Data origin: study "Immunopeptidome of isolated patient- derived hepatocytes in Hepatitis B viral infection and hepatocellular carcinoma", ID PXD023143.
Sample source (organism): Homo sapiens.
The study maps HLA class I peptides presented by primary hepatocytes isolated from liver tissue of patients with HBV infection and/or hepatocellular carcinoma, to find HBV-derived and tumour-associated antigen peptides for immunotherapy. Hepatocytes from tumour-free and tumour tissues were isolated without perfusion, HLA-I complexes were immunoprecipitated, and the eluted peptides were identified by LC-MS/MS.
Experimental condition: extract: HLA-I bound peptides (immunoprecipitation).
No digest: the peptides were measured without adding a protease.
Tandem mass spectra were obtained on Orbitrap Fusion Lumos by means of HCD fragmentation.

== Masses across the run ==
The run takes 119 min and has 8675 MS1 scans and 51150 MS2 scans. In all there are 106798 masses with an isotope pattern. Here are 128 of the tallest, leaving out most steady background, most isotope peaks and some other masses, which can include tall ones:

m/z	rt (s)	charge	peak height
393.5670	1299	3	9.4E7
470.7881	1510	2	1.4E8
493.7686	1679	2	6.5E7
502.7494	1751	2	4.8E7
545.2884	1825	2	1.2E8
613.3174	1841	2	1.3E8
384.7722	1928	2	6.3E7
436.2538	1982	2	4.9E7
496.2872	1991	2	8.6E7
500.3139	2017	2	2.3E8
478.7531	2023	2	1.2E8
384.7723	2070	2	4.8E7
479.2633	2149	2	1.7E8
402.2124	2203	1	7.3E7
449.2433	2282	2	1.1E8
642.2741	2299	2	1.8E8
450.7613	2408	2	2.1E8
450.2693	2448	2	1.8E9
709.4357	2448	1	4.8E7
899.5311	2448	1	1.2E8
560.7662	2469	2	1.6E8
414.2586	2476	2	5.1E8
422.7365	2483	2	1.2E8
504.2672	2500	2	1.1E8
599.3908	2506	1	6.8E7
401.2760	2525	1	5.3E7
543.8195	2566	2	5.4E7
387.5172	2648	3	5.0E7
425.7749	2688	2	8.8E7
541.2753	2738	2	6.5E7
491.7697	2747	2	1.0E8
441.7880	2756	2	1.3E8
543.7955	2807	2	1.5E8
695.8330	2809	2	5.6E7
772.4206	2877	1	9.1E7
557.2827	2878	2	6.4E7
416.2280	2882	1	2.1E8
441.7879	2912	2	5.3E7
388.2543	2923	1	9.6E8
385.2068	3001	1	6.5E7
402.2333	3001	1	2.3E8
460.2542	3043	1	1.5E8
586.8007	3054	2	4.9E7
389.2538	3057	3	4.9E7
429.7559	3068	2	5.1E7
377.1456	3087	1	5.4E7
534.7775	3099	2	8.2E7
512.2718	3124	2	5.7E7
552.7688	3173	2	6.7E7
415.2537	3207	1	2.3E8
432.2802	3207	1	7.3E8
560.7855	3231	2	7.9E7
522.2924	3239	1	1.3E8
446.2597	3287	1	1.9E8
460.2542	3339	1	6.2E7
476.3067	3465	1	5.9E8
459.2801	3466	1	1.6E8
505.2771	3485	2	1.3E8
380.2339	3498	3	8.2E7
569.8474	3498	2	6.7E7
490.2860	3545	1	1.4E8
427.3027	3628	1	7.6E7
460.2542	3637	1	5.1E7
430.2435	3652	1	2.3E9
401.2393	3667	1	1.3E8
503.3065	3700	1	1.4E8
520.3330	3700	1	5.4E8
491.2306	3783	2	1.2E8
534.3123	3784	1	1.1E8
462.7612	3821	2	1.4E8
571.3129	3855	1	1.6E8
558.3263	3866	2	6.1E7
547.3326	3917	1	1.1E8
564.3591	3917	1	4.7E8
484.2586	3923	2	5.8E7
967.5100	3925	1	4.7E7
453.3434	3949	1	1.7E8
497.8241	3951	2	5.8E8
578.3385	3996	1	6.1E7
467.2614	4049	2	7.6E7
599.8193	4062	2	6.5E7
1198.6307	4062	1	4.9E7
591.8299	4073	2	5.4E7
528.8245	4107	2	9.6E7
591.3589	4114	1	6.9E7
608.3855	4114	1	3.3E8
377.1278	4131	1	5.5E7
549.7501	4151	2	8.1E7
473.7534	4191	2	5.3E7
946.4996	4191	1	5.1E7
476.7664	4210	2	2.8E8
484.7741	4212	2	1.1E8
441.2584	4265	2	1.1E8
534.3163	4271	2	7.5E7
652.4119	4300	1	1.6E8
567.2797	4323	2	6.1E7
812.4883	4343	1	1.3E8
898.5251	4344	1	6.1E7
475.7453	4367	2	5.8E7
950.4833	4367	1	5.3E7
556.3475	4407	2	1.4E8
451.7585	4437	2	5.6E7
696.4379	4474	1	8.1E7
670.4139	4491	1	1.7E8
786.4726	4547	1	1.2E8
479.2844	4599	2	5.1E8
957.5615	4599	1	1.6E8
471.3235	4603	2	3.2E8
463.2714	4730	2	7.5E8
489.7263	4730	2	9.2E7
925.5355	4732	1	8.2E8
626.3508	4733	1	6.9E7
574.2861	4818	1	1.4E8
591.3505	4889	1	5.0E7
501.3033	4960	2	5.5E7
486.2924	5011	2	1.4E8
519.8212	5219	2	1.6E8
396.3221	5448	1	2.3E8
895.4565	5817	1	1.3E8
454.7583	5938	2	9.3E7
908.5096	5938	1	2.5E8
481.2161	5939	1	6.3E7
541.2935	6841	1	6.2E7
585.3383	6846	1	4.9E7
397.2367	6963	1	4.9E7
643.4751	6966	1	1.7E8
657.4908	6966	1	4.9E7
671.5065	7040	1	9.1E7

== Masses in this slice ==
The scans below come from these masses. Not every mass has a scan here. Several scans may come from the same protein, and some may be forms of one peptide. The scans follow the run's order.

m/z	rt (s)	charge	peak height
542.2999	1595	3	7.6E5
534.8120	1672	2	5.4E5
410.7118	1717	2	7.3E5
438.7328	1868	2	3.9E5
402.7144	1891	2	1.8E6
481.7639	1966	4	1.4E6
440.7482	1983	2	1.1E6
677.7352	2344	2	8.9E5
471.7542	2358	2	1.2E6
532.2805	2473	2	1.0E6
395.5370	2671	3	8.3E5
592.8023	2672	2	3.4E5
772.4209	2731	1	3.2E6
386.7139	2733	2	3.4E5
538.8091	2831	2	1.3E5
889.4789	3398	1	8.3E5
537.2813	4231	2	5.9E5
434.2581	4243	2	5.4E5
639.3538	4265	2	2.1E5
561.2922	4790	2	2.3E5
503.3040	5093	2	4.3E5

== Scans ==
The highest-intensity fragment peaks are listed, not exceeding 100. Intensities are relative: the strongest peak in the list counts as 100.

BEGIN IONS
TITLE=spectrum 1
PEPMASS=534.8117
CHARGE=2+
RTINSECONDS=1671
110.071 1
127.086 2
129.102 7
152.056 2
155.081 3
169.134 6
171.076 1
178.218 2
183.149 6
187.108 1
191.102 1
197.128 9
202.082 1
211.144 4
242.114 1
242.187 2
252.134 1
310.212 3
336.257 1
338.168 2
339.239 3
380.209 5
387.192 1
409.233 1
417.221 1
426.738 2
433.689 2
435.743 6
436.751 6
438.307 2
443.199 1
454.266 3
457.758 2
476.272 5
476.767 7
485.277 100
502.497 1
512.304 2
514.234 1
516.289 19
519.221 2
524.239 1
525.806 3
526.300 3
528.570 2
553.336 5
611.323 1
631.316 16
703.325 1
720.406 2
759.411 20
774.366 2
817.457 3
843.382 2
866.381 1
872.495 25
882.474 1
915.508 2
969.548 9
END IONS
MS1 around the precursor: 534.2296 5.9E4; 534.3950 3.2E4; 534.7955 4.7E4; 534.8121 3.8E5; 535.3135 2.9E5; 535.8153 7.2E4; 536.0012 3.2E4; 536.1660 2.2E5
Best match: VPLKDQRNV (confidence 99%)
Fragment assignments:
516.29  y4
631.32  y5
759.41  y6
380.21  y6(2+)
872.50  y7
436.75  y7(2+)
969.55  y8
485.28  y8(2+)
197.13  b2
310.21  b3
438.31  b4
553.34  b5
476.27  b8(2+)
476.77  y8-17(2+)
211.14  b4-17(2+)
169.13  a2
525.81  p-18(2+)
526.30  p-17(2+)
242.19  internal LK
339.24  internal PLK
454.27  internal PLKD
514.23  internal DQRN

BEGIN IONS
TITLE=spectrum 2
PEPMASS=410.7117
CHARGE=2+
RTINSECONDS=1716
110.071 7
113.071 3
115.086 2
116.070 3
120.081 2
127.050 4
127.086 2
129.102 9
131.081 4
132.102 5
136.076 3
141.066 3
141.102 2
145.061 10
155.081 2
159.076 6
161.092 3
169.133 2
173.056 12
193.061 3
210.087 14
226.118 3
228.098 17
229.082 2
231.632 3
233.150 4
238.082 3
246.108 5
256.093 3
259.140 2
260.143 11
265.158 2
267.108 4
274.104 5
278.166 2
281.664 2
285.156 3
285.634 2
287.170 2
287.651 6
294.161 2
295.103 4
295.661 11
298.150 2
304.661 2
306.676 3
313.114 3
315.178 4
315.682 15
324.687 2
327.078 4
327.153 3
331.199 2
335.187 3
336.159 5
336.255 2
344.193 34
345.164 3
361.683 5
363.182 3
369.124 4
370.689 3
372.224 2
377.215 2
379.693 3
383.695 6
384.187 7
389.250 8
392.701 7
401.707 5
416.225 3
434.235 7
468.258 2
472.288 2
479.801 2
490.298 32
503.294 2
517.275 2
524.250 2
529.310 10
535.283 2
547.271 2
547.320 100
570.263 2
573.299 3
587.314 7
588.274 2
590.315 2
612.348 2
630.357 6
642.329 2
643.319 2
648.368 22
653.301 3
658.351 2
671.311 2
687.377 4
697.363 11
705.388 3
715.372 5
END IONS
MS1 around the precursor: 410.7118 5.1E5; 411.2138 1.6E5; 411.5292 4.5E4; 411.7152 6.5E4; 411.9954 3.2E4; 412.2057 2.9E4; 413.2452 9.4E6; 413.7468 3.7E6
Best match: DGTGTRTI (confidence 99%)
Fragment assignments:
132.10  y1
233.15  y2
389.25  y3
490.30  y4
547.32  y5
648.37  y6
324.69  y6(2+)
705.39  y7
173.06  b2
274.10  b3
588.27  b6
345.16  b7(2+)
372.22  y3-17
472.29  y4-18
529.31  y5-18
265.16  y5-18(2+)
630.36  y6-18
315.68  y6-18(2+)
687.38  y7-18
344.19  y7-18(2+)
256.09  b3-18
313.11  b4-18
570.26  b6-18
285.63  b6-18(2+)
671.31  b7-18
336.16  b7-18(2+)
145.06  a2
246.11  a3
401.71  p-18(2+)
131.08  internal GT-28
141.07  internal GT-18
159.08  internal GT
315.18  internal GTR
416.23  internal TGTR

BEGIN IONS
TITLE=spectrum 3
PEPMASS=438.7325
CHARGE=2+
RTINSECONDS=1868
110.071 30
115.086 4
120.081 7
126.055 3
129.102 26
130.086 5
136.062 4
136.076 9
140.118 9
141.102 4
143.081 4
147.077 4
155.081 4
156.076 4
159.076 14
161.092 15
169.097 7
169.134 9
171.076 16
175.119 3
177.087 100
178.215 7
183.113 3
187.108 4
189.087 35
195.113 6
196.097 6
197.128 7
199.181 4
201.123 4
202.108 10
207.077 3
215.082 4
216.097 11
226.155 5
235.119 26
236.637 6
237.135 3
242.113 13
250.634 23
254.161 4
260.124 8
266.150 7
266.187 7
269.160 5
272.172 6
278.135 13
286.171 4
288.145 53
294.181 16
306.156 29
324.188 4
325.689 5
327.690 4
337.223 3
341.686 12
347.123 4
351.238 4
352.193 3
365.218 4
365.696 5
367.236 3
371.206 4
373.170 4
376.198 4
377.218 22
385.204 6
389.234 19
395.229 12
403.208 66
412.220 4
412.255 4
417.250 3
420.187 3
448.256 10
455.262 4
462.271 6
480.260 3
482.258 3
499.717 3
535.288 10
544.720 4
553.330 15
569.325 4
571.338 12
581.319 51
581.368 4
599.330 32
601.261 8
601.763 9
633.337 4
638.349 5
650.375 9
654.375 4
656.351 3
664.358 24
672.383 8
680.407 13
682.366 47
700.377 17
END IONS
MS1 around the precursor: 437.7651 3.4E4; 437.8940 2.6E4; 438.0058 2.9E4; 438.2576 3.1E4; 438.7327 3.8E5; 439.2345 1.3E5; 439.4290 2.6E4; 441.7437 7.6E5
Best match: HPAPPVTSA (confidence 90%)
Fragment assignments:
177.09  y2
278.14  y3
235.12  b2
306.16  b3
403.21  b4
202.11  b4(2+)
250.63  b5(2+)
599.33  b6
700.38  b7
159.08  y2-18
260.12  y3-18
288.15  b3-18
581.32  b6-18
682.37  b7-18
341.69  b7-18(2+)
571.34  a6
672.38  a7
141.10  internal PA-28
161.09  internal TS-28
169.10  internal PA
169.13  internal PV-28
171.08  internal TS-18
183.11  internal VT-18
189.09  internal TS
195.11  internal PP
197.13  internal PV
201.12  internal VT
266.15  internal PAP
294.18  internal PPV
365.22  internal APPV
395.23  internal PPVT
462.27  internal PAPPV
482.26  internal PPVTS
110.07  immonium H

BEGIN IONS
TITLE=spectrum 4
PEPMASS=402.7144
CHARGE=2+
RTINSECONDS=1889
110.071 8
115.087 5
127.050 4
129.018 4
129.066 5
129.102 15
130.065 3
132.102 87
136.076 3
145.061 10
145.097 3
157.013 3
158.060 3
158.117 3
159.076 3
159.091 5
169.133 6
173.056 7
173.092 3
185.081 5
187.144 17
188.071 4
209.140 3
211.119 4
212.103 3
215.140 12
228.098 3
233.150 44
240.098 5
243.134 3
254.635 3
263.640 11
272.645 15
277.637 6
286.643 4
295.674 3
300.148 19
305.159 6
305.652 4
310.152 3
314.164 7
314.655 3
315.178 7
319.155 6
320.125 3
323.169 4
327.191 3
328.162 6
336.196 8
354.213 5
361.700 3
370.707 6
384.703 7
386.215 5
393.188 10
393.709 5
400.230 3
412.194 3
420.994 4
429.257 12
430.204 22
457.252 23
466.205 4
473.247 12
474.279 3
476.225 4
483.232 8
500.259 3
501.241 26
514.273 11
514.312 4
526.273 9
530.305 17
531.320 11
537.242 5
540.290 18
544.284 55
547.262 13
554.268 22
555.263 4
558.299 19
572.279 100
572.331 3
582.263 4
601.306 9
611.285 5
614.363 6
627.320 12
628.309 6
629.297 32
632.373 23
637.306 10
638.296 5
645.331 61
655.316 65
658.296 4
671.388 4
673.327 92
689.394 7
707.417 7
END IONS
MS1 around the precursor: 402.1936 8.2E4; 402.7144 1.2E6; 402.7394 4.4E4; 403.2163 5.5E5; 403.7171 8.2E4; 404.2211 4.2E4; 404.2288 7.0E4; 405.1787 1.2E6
Best match: DGTRAATI (confidence 99%)
Fragment assignments:
132.10  y1
233.15  y2
531.32  y5
632.37  y6
689.39  y7
173.06  b2
430.20  b4
501.24  b5
572.28  b6
286.64  b6(2+)
673.33  b7
215.14  y2-18
614.36  y6-18
671.39  y7-18
336.20  y7-18(2+)
412.19  b4-18
483.23  b5-18
554.27  b6-18
277.64  b6-18(2+)
655.32  b7-18
328.16  b7-18(2+)
145.06  a2
473.25  a5
544.28  a6
645.33  a7
393.71  p-18(2+)
145.10  internal AT-28
159.08  internal GT
173.09  internal AT
315.18  internal GTR
386.22  internal GTRA
400.23  internal TRAA

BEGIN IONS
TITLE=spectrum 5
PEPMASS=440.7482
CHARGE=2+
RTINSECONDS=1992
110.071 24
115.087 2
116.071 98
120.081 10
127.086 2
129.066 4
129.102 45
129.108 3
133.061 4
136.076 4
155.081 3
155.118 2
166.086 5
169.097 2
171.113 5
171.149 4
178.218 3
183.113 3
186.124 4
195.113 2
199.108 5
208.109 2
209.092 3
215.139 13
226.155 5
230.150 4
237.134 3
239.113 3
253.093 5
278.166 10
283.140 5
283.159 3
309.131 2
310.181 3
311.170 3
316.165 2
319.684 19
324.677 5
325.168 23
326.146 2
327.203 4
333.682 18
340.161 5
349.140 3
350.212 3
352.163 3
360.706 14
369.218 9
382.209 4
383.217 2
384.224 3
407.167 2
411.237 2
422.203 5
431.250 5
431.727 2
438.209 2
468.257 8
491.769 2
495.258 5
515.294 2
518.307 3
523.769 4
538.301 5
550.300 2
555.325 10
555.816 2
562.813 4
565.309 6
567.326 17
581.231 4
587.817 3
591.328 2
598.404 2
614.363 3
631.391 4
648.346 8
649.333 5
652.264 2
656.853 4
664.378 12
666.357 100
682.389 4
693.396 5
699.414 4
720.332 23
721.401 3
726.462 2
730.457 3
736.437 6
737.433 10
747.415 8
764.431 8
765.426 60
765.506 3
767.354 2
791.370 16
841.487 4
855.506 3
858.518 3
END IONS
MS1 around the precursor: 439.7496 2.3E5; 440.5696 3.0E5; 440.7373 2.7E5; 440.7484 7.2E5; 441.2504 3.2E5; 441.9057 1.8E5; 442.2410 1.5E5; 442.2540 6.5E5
Best match: TPKGPGQVP (confidence 99%)
Fragment assignments:
116.07  y1
215.14  y2
682.39  y7
199.11  b2
327.20  b3
384.22  b4
538.30  b6
666.36  b7
333.68  b7(2+)
765.43  b8
383.22  b8(2+)
382.21  y4-18
648.35  b7-18
649.33  b7-17
324.68  b7-18(2+)
325.17  b7-17(2+)
747.42  b8-18
171.11  a2
737.43  a8
127.09  internal GP-28
155.08  internal GP
186.12  internal KG
226.16  internal PK
283.14  internal PGQ
340.16  internal GPGQ
565.31  internal PKGPGQ

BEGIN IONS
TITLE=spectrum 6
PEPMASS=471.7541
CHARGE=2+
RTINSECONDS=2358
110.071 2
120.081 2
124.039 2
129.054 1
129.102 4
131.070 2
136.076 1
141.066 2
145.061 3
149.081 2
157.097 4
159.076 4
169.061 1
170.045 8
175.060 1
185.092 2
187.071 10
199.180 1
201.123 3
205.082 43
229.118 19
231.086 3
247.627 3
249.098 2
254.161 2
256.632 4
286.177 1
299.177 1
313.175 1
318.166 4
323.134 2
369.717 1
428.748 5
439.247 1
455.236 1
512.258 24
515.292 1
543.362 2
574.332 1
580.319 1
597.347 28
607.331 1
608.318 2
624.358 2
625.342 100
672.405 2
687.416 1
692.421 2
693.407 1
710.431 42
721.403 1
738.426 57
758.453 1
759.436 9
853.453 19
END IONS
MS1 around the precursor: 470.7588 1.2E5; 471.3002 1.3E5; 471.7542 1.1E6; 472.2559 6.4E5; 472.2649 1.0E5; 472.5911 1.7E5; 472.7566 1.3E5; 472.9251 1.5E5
Best match: RPNSGIIDA (confidence 99%)
Fragment assignments:
205.08  y2
318.17  y3
254.16  b2
455.24  b4
512.26  b5
256.63  b5(2+)
625.34  b6
313.18  b6(2+)
738.43  b7
369.72  b7(2+)
853.45  b8
187.07  y2-18
247.63  b5-18(2+)
607.33  b6-18
608.32  b6-17
721.40  b7-17
597.35  a6
710.43  a7
145.06  internal SG
201.12  internal ID-28
229.12  internal ID

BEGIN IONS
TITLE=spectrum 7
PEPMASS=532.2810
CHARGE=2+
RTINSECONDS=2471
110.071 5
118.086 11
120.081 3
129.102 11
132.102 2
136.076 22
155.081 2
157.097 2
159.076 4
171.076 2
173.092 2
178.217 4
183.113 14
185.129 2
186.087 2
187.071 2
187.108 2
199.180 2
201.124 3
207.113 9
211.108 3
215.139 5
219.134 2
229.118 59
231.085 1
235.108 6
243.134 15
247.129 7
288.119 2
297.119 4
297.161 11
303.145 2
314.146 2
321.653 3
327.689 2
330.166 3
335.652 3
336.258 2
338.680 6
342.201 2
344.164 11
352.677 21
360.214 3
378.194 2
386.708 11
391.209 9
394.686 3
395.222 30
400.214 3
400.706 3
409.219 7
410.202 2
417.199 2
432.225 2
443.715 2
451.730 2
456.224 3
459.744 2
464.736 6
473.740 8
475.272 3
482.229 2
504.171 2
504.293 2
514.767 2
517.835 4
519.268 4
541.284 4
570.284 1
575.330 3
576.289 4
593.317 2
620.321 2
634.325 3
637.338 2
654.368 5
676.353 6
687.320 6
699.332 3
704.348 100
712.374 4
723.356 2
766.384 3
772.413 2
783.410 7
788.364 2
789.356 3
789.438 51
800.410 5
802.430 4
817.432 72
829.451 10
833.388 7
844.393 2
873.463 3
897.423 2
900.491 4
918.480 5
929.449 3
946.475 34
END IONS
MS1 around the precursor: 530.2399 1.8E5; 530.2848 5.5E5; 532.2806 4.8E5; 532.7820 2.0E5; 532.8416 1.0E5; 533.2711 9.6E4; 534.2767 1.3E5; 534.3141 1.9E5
Best match: YARQGQIEV (confidence 99%)
Fragment assignments:
118.09  y1
247.13  y2
360.21  y3
829.45  y7
900.49  y8
235.11  b2
391.21  b3
519.27  b4
576.29  b5
704.35  b6
352.68  b6(2+)
817.43  b7
409.22  b7(2+)
946.48  b8
473.74  b8(2+)
229.12  y2-18
342.20  y3-18
687.32  b6-17
344.16  b6-17(2+)
800.41  b7-17
400.21  b7-18(2+)
400.71  b7-17(2+)
929.45  b8-17
464.74  b8-18(2+)
207.11  a2
676.35  a6
789.44  a7
918.48  a8
186.09  internal QG
215.14  internal IE-28
243.13  internal IE
314.15  internal QGQ
136.08  immonium Y

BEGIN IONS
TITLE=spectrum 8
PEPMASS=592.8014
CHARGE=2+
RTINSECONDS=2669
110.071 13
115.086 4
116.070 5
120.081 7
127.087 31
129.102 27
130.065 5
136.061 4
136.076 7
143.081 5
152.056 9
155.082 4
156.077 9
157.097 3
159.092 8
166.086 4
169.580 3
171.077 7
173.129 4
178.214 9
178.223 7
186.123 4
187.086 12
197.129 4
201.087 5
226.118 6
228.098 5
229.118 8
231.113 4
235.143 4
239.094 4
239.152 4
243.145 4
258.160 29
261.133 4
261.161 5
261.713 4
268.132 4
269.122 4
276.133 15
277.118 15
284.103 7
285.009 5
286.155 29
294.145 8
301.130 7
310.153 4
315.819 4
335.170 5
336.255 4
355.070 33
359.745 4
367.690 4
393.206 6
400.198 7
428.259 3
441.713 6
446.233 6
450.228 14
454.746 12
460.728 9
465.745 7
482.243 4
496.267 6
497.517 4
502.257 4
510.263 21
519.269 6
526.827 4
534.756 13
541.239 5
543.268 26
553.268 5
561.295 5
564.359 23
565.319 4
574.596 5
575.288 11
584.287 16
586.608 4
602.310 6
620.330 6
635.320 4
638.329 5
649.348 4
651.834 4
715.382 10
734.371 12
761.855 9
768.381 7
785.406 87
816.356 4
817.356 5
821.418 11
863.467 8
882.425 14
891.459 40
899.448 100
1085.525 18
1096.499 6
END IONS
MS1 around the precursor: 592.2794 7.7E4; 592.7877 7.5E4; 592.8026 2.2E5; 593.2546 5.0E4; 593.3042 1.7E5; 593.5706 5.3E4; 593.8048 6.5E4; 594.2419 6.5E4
Best match: VWNPRTHQF (confidence 98%)
Fragment assignments:
166.09  y1
294.15  y2
785.41  y6
393.21  y6(2+)
899.45  y7
450.23  y7(2+)
1085.53  y8
543.27  y8(2+)
286.16  b2
400.20  b3
891.46  b7
446.23  b7(2+)
510.26  b8(2+)
276.13  y2-18
277.12  y2-17
768.38  y6-17
882.43  y7-17
441.71  y7-17(2+)
534.76  y8-17(2+)
258.16  a2
863.47  a7
584.29  p-17(2+)
301.13  internal WN
620.33  internal PRTHQ
110.07  immonium H
120.08  immonium F
159.09  immonium W

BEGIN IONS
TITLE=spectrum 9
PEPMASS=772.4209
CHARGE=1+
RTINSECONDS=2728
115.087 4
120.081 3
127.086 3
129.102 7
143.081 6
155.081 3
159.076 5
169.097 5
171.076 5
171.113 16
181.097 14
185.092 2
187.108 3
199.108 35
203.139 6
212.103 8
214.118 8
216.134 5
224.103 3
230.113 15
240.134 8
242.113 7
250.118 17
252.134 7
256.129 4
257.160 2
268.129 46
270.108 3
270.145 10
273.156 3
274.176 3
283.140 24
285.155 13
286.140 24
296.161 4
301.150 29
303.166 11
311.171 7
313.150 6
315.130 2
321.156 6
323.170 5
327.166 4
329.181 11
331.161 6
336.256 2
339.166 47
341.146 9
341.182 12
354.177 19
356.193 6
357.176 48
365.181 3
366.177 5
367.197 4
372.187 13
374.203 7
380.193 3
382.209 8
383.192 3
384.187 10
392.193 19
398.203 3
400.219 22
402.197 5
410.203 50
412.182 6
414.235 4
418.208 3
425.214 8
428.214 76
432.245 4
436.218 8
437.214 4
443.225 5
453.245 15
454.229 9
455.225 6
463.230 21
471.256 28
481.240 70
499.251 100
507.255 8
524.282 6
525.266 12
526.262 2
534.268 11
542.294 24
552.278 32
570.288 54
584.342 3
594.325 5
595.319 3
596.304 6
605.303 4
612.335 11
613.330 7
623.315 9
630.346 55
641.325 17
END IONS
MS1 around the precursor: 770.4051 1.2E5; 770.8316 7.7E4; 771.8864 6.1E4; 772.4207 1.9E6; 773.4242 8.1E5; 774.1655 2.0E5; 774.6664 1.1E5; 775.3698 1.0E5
Best match: AAPTSAAAL (confidence 99%)
Fragment assignments:
203.14  y2
274.18  y3
432.25  y5
630.35  y7
143.08  b2
240.13  b3
341.18  b4
428.21  b5
499.25  b6
570.29  b7
641.33  b8
414.24  y5-18
612.34  y7-18
323.17  b4-18
410.20  b5-18
481.24  b6-18
552.28  b7-18
623.32  b8-18
115.09  a2
400.22  a5
471.26  a6
542.29  a7
613.33  a8
212.10  internal SAA-18
214.12  internal AAA
230.11  internal SAA
252.13  internal APT-18
268.13  internal PTS-18
270.15  internal APT
286.14  internal PTS
301.15  internal SAAA
331.16  internal TSAA
357.18  internal APTS

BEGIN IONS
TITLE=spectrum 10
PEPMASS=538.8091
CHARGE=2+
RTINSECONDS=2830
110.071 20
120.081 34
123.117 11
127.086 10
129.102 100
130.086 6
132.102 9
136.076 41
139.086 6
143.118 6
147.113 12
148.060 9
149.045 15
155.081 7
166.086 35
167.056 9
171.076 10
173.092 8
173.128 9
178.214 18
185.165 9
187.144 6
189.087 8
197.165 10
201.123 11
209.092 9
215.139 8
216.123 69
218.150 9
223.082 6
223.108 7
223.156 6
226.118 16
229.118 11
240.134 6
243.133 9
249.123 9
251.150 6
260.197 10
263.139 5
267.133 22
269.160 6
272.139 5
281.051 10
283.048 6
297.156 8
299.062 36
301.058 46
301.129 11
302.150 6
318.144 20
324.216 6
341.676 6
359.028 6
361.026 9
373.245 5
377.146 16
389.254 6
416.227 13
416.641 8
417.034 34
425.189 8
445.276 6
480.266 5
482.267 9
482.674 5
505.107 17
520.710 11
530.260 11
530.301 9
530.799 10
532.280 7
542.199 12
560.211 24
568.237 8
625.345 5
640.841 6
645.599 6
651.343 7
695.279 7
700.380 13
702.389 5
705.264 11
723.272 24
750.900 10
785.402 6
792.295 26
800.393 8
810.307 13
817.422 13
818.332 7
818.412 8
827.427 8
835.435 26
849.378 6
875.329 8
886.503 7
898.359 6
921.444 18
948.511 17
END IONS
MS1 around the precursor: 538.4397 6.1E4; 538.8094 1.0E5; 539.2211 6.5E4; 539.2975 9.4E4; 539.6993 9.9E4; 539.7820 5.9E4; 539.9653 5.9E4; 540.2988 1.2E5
Best match: KLFDQANKL (confidence 90%)
Fragment assignments:
132.10  y1
260.20  y2
445.28  y4
835.44  y7
948.51  y8
389.25  b3
817.42  b7
818.41  y7-17
800.39  b7-17
530.30  p-17(2+)
120.08  immonium F
530.80  p-17(2+) 13C

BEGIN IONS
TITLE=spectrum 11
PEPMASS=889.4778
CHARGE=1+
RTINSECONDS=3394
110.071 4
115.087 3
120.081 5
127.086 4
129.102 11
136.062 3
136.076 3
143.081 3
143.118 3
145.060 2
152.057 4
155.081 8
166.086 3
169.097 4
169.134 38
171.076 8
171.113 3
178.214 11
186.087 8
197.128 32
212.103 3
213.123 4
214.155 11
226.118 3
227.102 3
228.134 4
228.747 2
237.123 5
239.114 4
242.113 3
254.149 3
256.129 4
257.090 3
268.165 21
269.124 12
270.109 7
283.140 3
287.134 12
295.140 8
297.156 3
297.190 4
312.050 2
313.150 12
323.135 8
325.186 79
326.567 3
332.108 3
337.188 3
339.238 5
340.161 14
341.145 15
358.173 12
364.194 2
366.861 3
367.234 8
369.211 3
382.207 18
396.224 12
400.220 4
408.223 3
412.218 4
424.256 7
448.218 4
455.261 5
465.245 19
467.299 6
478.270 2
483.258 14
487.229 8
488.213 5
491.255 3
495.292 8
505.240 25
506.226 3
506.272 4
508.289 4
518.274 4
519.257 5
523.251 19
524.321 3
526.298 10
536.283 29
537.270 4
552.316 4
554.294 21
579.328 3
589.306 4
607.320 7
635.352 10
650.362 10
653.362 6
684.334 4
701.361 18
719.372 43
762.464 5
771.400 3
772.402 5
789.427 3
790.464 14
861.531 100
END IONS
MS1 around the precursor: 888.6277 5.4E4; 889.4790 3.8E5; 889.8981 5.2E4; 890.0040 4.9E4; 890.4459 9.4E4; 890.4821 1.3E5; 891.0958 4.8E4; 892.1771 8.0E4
Best match: VAPVQGTAF (confidence 99%)
Fragment assignments:
166.09  y1
237.12  y2
523.25  y5
719.37  y7
171.11  b2
268.17  b3
367.23  b4
495.29  b5
552.32  b6
653.36  b7
505.24  y5-18
506.23  y5-17
701.36  y7-18
772.40  y8-18
478.27  b5-17
635.35  b7-18
143.12  a2
339.24  a4
467.30  a5
524.32  a6
269.12  internal QGT-18
287.13  internal QGT
325.19  internal PVQ
358.17  internal QGTA
382.21  internal PVQG
396.22  internal APVQ
483.26  internal PVQGT
554.29  internal PVQGTA
120.08  immonium F

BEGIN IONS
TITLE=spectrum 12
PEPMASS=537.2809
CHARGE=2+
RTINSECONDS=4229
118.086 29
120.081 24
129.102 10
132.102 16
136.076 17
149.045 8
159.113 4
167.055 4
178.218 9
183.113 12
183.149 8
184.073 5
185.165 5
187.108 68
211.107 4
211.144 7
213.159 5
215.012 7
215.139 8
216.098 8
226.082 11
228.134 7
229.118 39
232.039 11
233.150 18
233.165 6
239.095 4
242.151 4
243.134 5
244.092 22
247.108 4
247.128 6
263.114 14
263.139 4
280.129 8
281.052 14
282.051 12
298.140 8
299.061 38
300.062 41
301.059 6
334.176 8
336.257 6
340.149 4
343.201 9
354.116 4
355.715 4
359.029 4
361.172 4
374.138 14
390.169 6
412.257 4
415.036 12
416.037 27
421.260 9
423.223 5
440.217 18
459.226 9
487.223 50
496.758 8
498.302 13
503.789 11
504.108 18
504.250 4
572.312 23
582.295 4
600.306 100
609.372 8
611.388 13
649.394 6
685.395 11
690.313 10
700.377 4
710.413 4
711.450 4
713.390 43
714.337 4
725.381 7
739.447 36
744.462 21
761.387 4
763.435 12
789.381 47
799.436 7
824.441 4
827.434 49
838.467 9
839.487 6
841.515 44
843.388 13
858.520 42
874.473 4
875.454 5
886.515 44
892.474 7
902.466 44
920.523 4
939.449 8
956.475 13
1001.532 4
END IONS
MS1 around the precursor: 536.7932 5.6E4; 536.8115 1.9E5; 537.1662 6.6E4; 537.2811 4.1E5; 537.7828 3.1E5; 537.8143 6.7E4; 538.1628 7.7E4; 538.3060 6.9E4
Best match: IPM[+15.9949]ELINEV (confidence 99%)
Fragment assignments:
118.09  y1
247.13  y2
361.17  y3
211.14  b2
487.22  b4
600.31  b5
713.39  b6
827.43  b7
956.48  b8
229.12  y2-18
423.22  b4-64
582.30  b5-18
649.39  b6-64
763.44  b7-64
892.47  b8-64
939.45  b8-17
183.15  a2
459.23  a4
572.31  a5
685.40  a6
799.44  a7
374.14  internal PM[+15.9949]E
390.17  internal M[+15.9949]EL

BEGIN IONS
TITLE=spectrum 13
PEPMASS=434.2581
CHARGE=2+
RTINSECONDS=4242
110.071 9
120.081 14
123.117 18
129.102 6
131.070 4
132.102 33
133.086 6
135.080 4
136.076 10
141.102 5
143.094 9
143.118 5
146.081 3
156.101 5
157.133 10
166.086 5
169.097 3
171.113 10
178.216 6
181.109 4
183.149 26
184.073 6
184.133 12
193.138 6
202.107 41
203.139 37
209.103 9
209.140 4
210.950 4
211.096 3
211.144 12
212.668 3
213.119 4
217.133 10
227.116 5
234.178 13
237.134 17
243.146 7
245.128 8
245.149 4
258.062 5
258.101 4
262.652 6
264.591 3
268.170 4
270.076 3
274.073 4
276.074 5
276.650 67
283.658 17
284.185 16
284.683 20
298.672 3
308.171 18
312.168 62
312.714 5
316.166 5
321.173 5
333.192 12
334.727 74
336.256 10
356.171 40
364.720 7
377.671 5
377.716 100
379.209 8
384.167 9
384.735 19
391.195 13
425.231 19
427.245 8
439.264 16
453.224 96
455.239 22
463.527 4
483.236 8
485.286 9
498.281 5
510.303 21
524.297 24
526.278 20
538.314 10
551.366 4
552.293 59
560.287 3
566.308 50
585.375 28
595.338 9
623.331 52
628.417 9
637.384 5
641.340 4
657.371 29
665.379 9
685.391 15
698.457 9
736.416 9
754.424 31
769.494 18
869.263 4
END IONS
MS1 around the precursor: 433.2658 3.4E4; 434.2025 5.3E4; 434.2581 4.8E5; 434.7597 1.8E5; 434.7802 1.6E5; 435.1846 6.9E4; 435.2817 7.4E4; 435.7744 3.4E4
Best match: LPFAHVAI (confidence 99%)
Fragment assignments:
132.10  y1
203.14  y2
439.26  y4
510.30  y5
657.37  y6
754.42  y7
377.72  y7(2+)
211.14  b2
566.31  b5
283.66  b5(2+)
665.38  b6
333.19  b6(2+)
736.42  b7
183.15  a2
538.31  a5
637.38  a6
308.17  internal AHV
316.17  internal PFA
356.17  internal FAH
379.21  internal AHVA
453.22  internal PFAH
455.24  internal FAHV
552.29  internal PFAHV
623.33  internal PFAHVA
110.07  immonium H
120.08  immonium F

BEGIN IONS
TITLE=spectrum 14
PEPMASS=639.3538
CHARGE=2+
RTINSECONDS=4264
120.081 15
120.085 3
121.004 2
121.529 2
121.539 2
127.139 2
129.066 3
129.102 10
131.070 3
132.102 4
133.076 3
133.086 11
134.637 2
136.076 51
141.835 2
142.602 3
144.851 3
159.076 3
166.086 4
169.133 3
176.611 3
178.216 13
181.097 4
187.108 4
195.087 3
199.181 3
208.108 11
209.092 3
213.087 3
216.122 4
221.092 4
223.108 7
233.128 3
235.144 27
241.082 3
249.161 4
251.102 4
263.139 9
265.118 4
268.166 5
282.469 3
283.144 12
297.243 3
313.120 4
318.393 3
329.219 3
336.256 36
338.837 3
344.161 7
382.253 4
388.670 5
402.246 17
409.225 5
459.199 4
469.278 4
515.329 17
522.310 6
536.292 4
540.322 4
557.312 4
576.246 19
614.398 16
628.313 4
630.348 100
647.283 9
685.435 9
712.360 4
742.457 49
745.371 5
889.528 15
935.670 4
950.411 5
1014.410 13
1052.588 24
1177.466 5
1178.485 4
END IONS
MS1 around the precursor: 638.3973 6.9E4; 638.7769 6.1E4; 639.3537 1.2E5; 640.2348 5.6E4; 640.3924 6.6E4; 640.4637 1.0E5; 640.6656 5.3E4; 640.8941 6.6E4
Best match: QPYFGAVIGRVA (confidence 99%)
Fragment assignments:
402.25  y4
515.33  y5
614.40  y6
685.44  y7
742.46  y8
889.53  y9
1052.59  y10
208.11  b2-18
209.09  b2-17
576.25  b5-17
647.28  b6-17
745.37  b7-18
536.29  b10-18(2+)
630.35  p-18(2+)
129.07  internal GA
120.08  immonium F
136.08  immonium Y

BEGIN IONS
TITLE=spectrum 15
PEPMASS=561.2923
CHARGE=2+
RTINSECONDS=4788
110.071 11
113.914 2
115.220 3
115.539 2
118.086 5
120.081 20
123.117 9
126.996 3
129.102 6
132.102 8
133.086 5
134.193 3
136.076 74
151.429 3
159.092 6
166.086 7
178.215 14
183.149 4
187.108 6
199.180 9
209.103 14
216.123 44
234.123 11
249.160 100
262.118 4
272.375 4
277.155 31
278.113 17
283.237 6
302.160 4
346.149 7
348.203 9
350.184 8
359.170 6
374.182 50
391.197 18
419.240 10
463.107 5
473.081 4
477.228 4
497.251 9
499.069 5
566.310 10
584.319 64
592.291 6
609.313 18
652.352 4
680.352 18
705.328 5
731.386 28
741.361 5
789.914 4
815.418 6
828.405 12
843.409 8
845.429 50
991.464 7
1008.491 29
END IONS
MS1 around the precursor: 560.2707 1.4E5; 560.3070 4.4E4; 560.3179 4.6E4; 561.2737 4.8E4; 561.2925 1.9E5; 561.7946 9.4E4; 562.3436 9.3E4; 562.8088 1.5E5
Best match: IYNFPIHAF (confidence 99%)
Fragment assignments:
166.09  y1
374.18  y3
584.32  y5
731.39  y6
845.43  y7
1008.49  y8
277.16  b2
391.20  b3
828.41  y7-17
991.46  y8-17
249.16  a2
209.10  internal HA
234.12  internal NF-28
262.12  internal NF
278.11  internal YN
348.20  internal PIH
359.17  internal NFP
419.24  internal PIHA
110.07  immonium H
120.08  immonium F
136.08  immonium Y

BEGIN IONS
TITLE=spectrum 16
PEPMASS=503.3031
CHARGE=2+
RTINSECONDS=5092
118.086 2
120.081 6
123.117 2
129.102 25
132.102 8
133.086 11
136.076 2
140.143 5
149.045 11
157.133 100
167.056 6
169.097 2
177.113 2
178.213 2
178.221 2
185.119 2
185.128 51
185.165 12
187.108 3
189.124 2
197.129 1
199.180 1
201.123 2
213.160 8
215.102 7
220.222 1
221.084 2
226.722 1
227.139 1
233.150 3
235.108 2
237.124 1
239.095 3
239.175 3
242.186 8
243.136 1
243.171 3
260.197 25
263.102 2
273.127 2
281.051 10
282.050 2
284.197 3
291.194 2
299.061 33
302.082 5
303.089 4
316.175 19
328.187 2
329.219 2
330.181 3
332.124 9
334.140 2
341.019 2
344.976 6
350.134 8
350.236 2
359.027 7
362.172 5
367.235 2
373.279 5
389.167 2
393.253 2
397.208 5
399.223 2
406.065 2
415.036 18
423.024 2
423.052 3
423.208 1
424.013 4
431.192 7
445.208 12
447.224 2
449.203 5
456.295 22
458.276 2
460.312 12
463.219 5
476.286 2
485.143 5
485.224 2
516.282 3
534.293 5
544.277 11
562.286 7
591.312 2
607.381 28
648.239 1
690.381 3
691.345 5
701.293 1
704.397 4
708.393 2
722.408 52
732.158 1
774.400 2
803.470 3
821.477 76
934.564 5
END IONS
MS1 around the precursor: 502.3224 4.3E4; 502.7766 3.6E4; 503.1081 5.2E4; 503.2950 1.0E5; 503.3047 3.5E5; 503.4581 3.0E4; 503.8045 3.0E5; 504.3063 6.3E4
Best match: ALVDFSLKL (confidence 99%)
Fragment assignments:
132.10  y1
260.20  y2
373.28  y3
460.31  y4
607.38  y5
722.41  y6
821.48  y7
934.56  y8
185.13  b2
284.20  b3
399.22  b4
242.19  y2-18
243.17  y2-17
704.40  y6-18
803.47  y7-18
157.13  a2
185.17  internal LV-28
187.11  internal VD-28
201.12  internal SL
213.16  internal LV
215.10  internal VD
235.11  internal FS
263.10  internal DF
328.19  internal LVD
329.22  internal SLK
332.12  internal DFS-18
350.13  internal DFS
362.17  internal VDF
449.20  internal VDFS
463.22  internal DFSL
476.29  internal FSLK
120.08  immonium F

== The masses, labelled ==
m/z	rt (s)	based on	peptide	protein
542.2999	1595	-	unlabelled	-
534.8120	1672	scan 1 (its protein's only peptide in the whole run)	VPLKDQRNV	PHKB (rests on one peptide)
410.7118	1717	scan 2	DGTGTRTI	HIPK1
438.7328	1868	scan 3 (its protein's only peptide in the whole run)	HPAPPVTSA	STON2 (rests on one peptide)
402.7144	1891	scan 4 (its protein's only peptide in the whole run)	DGTRAATI	AKAP12 (rests on one peptide)
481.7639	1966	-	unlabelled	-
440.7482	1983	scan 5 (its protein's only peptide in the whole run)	TPKGPGQVP	EDC4 (rests on one peptide)
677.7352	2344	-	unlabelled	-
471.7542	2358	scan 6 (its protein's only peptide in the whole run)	RPNSGIIDA	VAPB (rests on one peptide)
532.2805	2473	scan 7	YARQGQIEV	HIPK1 (or a close relative)
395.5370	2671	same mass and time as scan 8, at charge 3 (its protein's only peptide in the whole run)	VWNPRTHQF	ATP1B2 (rests on one peptide)
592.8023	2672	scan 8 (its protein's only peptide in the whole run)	VWNPRTHQF	ATP1B2 (rests on one peptide)
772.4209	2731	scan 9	AAPTSAAAL	HIPK1
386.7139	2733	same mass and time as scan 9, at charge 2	AAPTSAAAL	HIPK1
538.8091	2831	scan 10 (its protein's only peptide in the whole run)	KLFDQANKL	TJP2 (rests on one peptide)
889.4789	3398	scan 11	VAPVQGTAF	GALM
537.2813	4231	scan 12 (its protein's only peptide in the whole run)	IPM[+15.9949]ELINEV	KAT2B (rests on one peptide)
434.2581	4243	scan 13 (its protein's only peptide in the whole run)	LPFAHVAI	UQCRC1 (rests on one peptide)
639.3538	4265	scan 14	QPYFGAVIGRVA	GALM
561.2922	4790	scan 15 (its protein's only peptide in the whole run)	IYNFPIHAF	MAK16 (rests on one peptide)
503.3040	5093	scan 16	ALVDFSLKL	SERPING1

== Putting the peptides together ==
- Scans 2, 7 and 9: 3 peptides of Homeodomain-interacting protein kinase 1 (HIPK1, Q86Z02). These scans cover residues 227-235, 978-985 and 1115-1123 of its 1210 residues. 1 of the peptides could also come from a close relative.
- Scans 11 and 14: 2 peptides of Galactose mutarotase (GALM, Q96C23). These scans cover residues 69-80 and 214-222 of its 342 residues.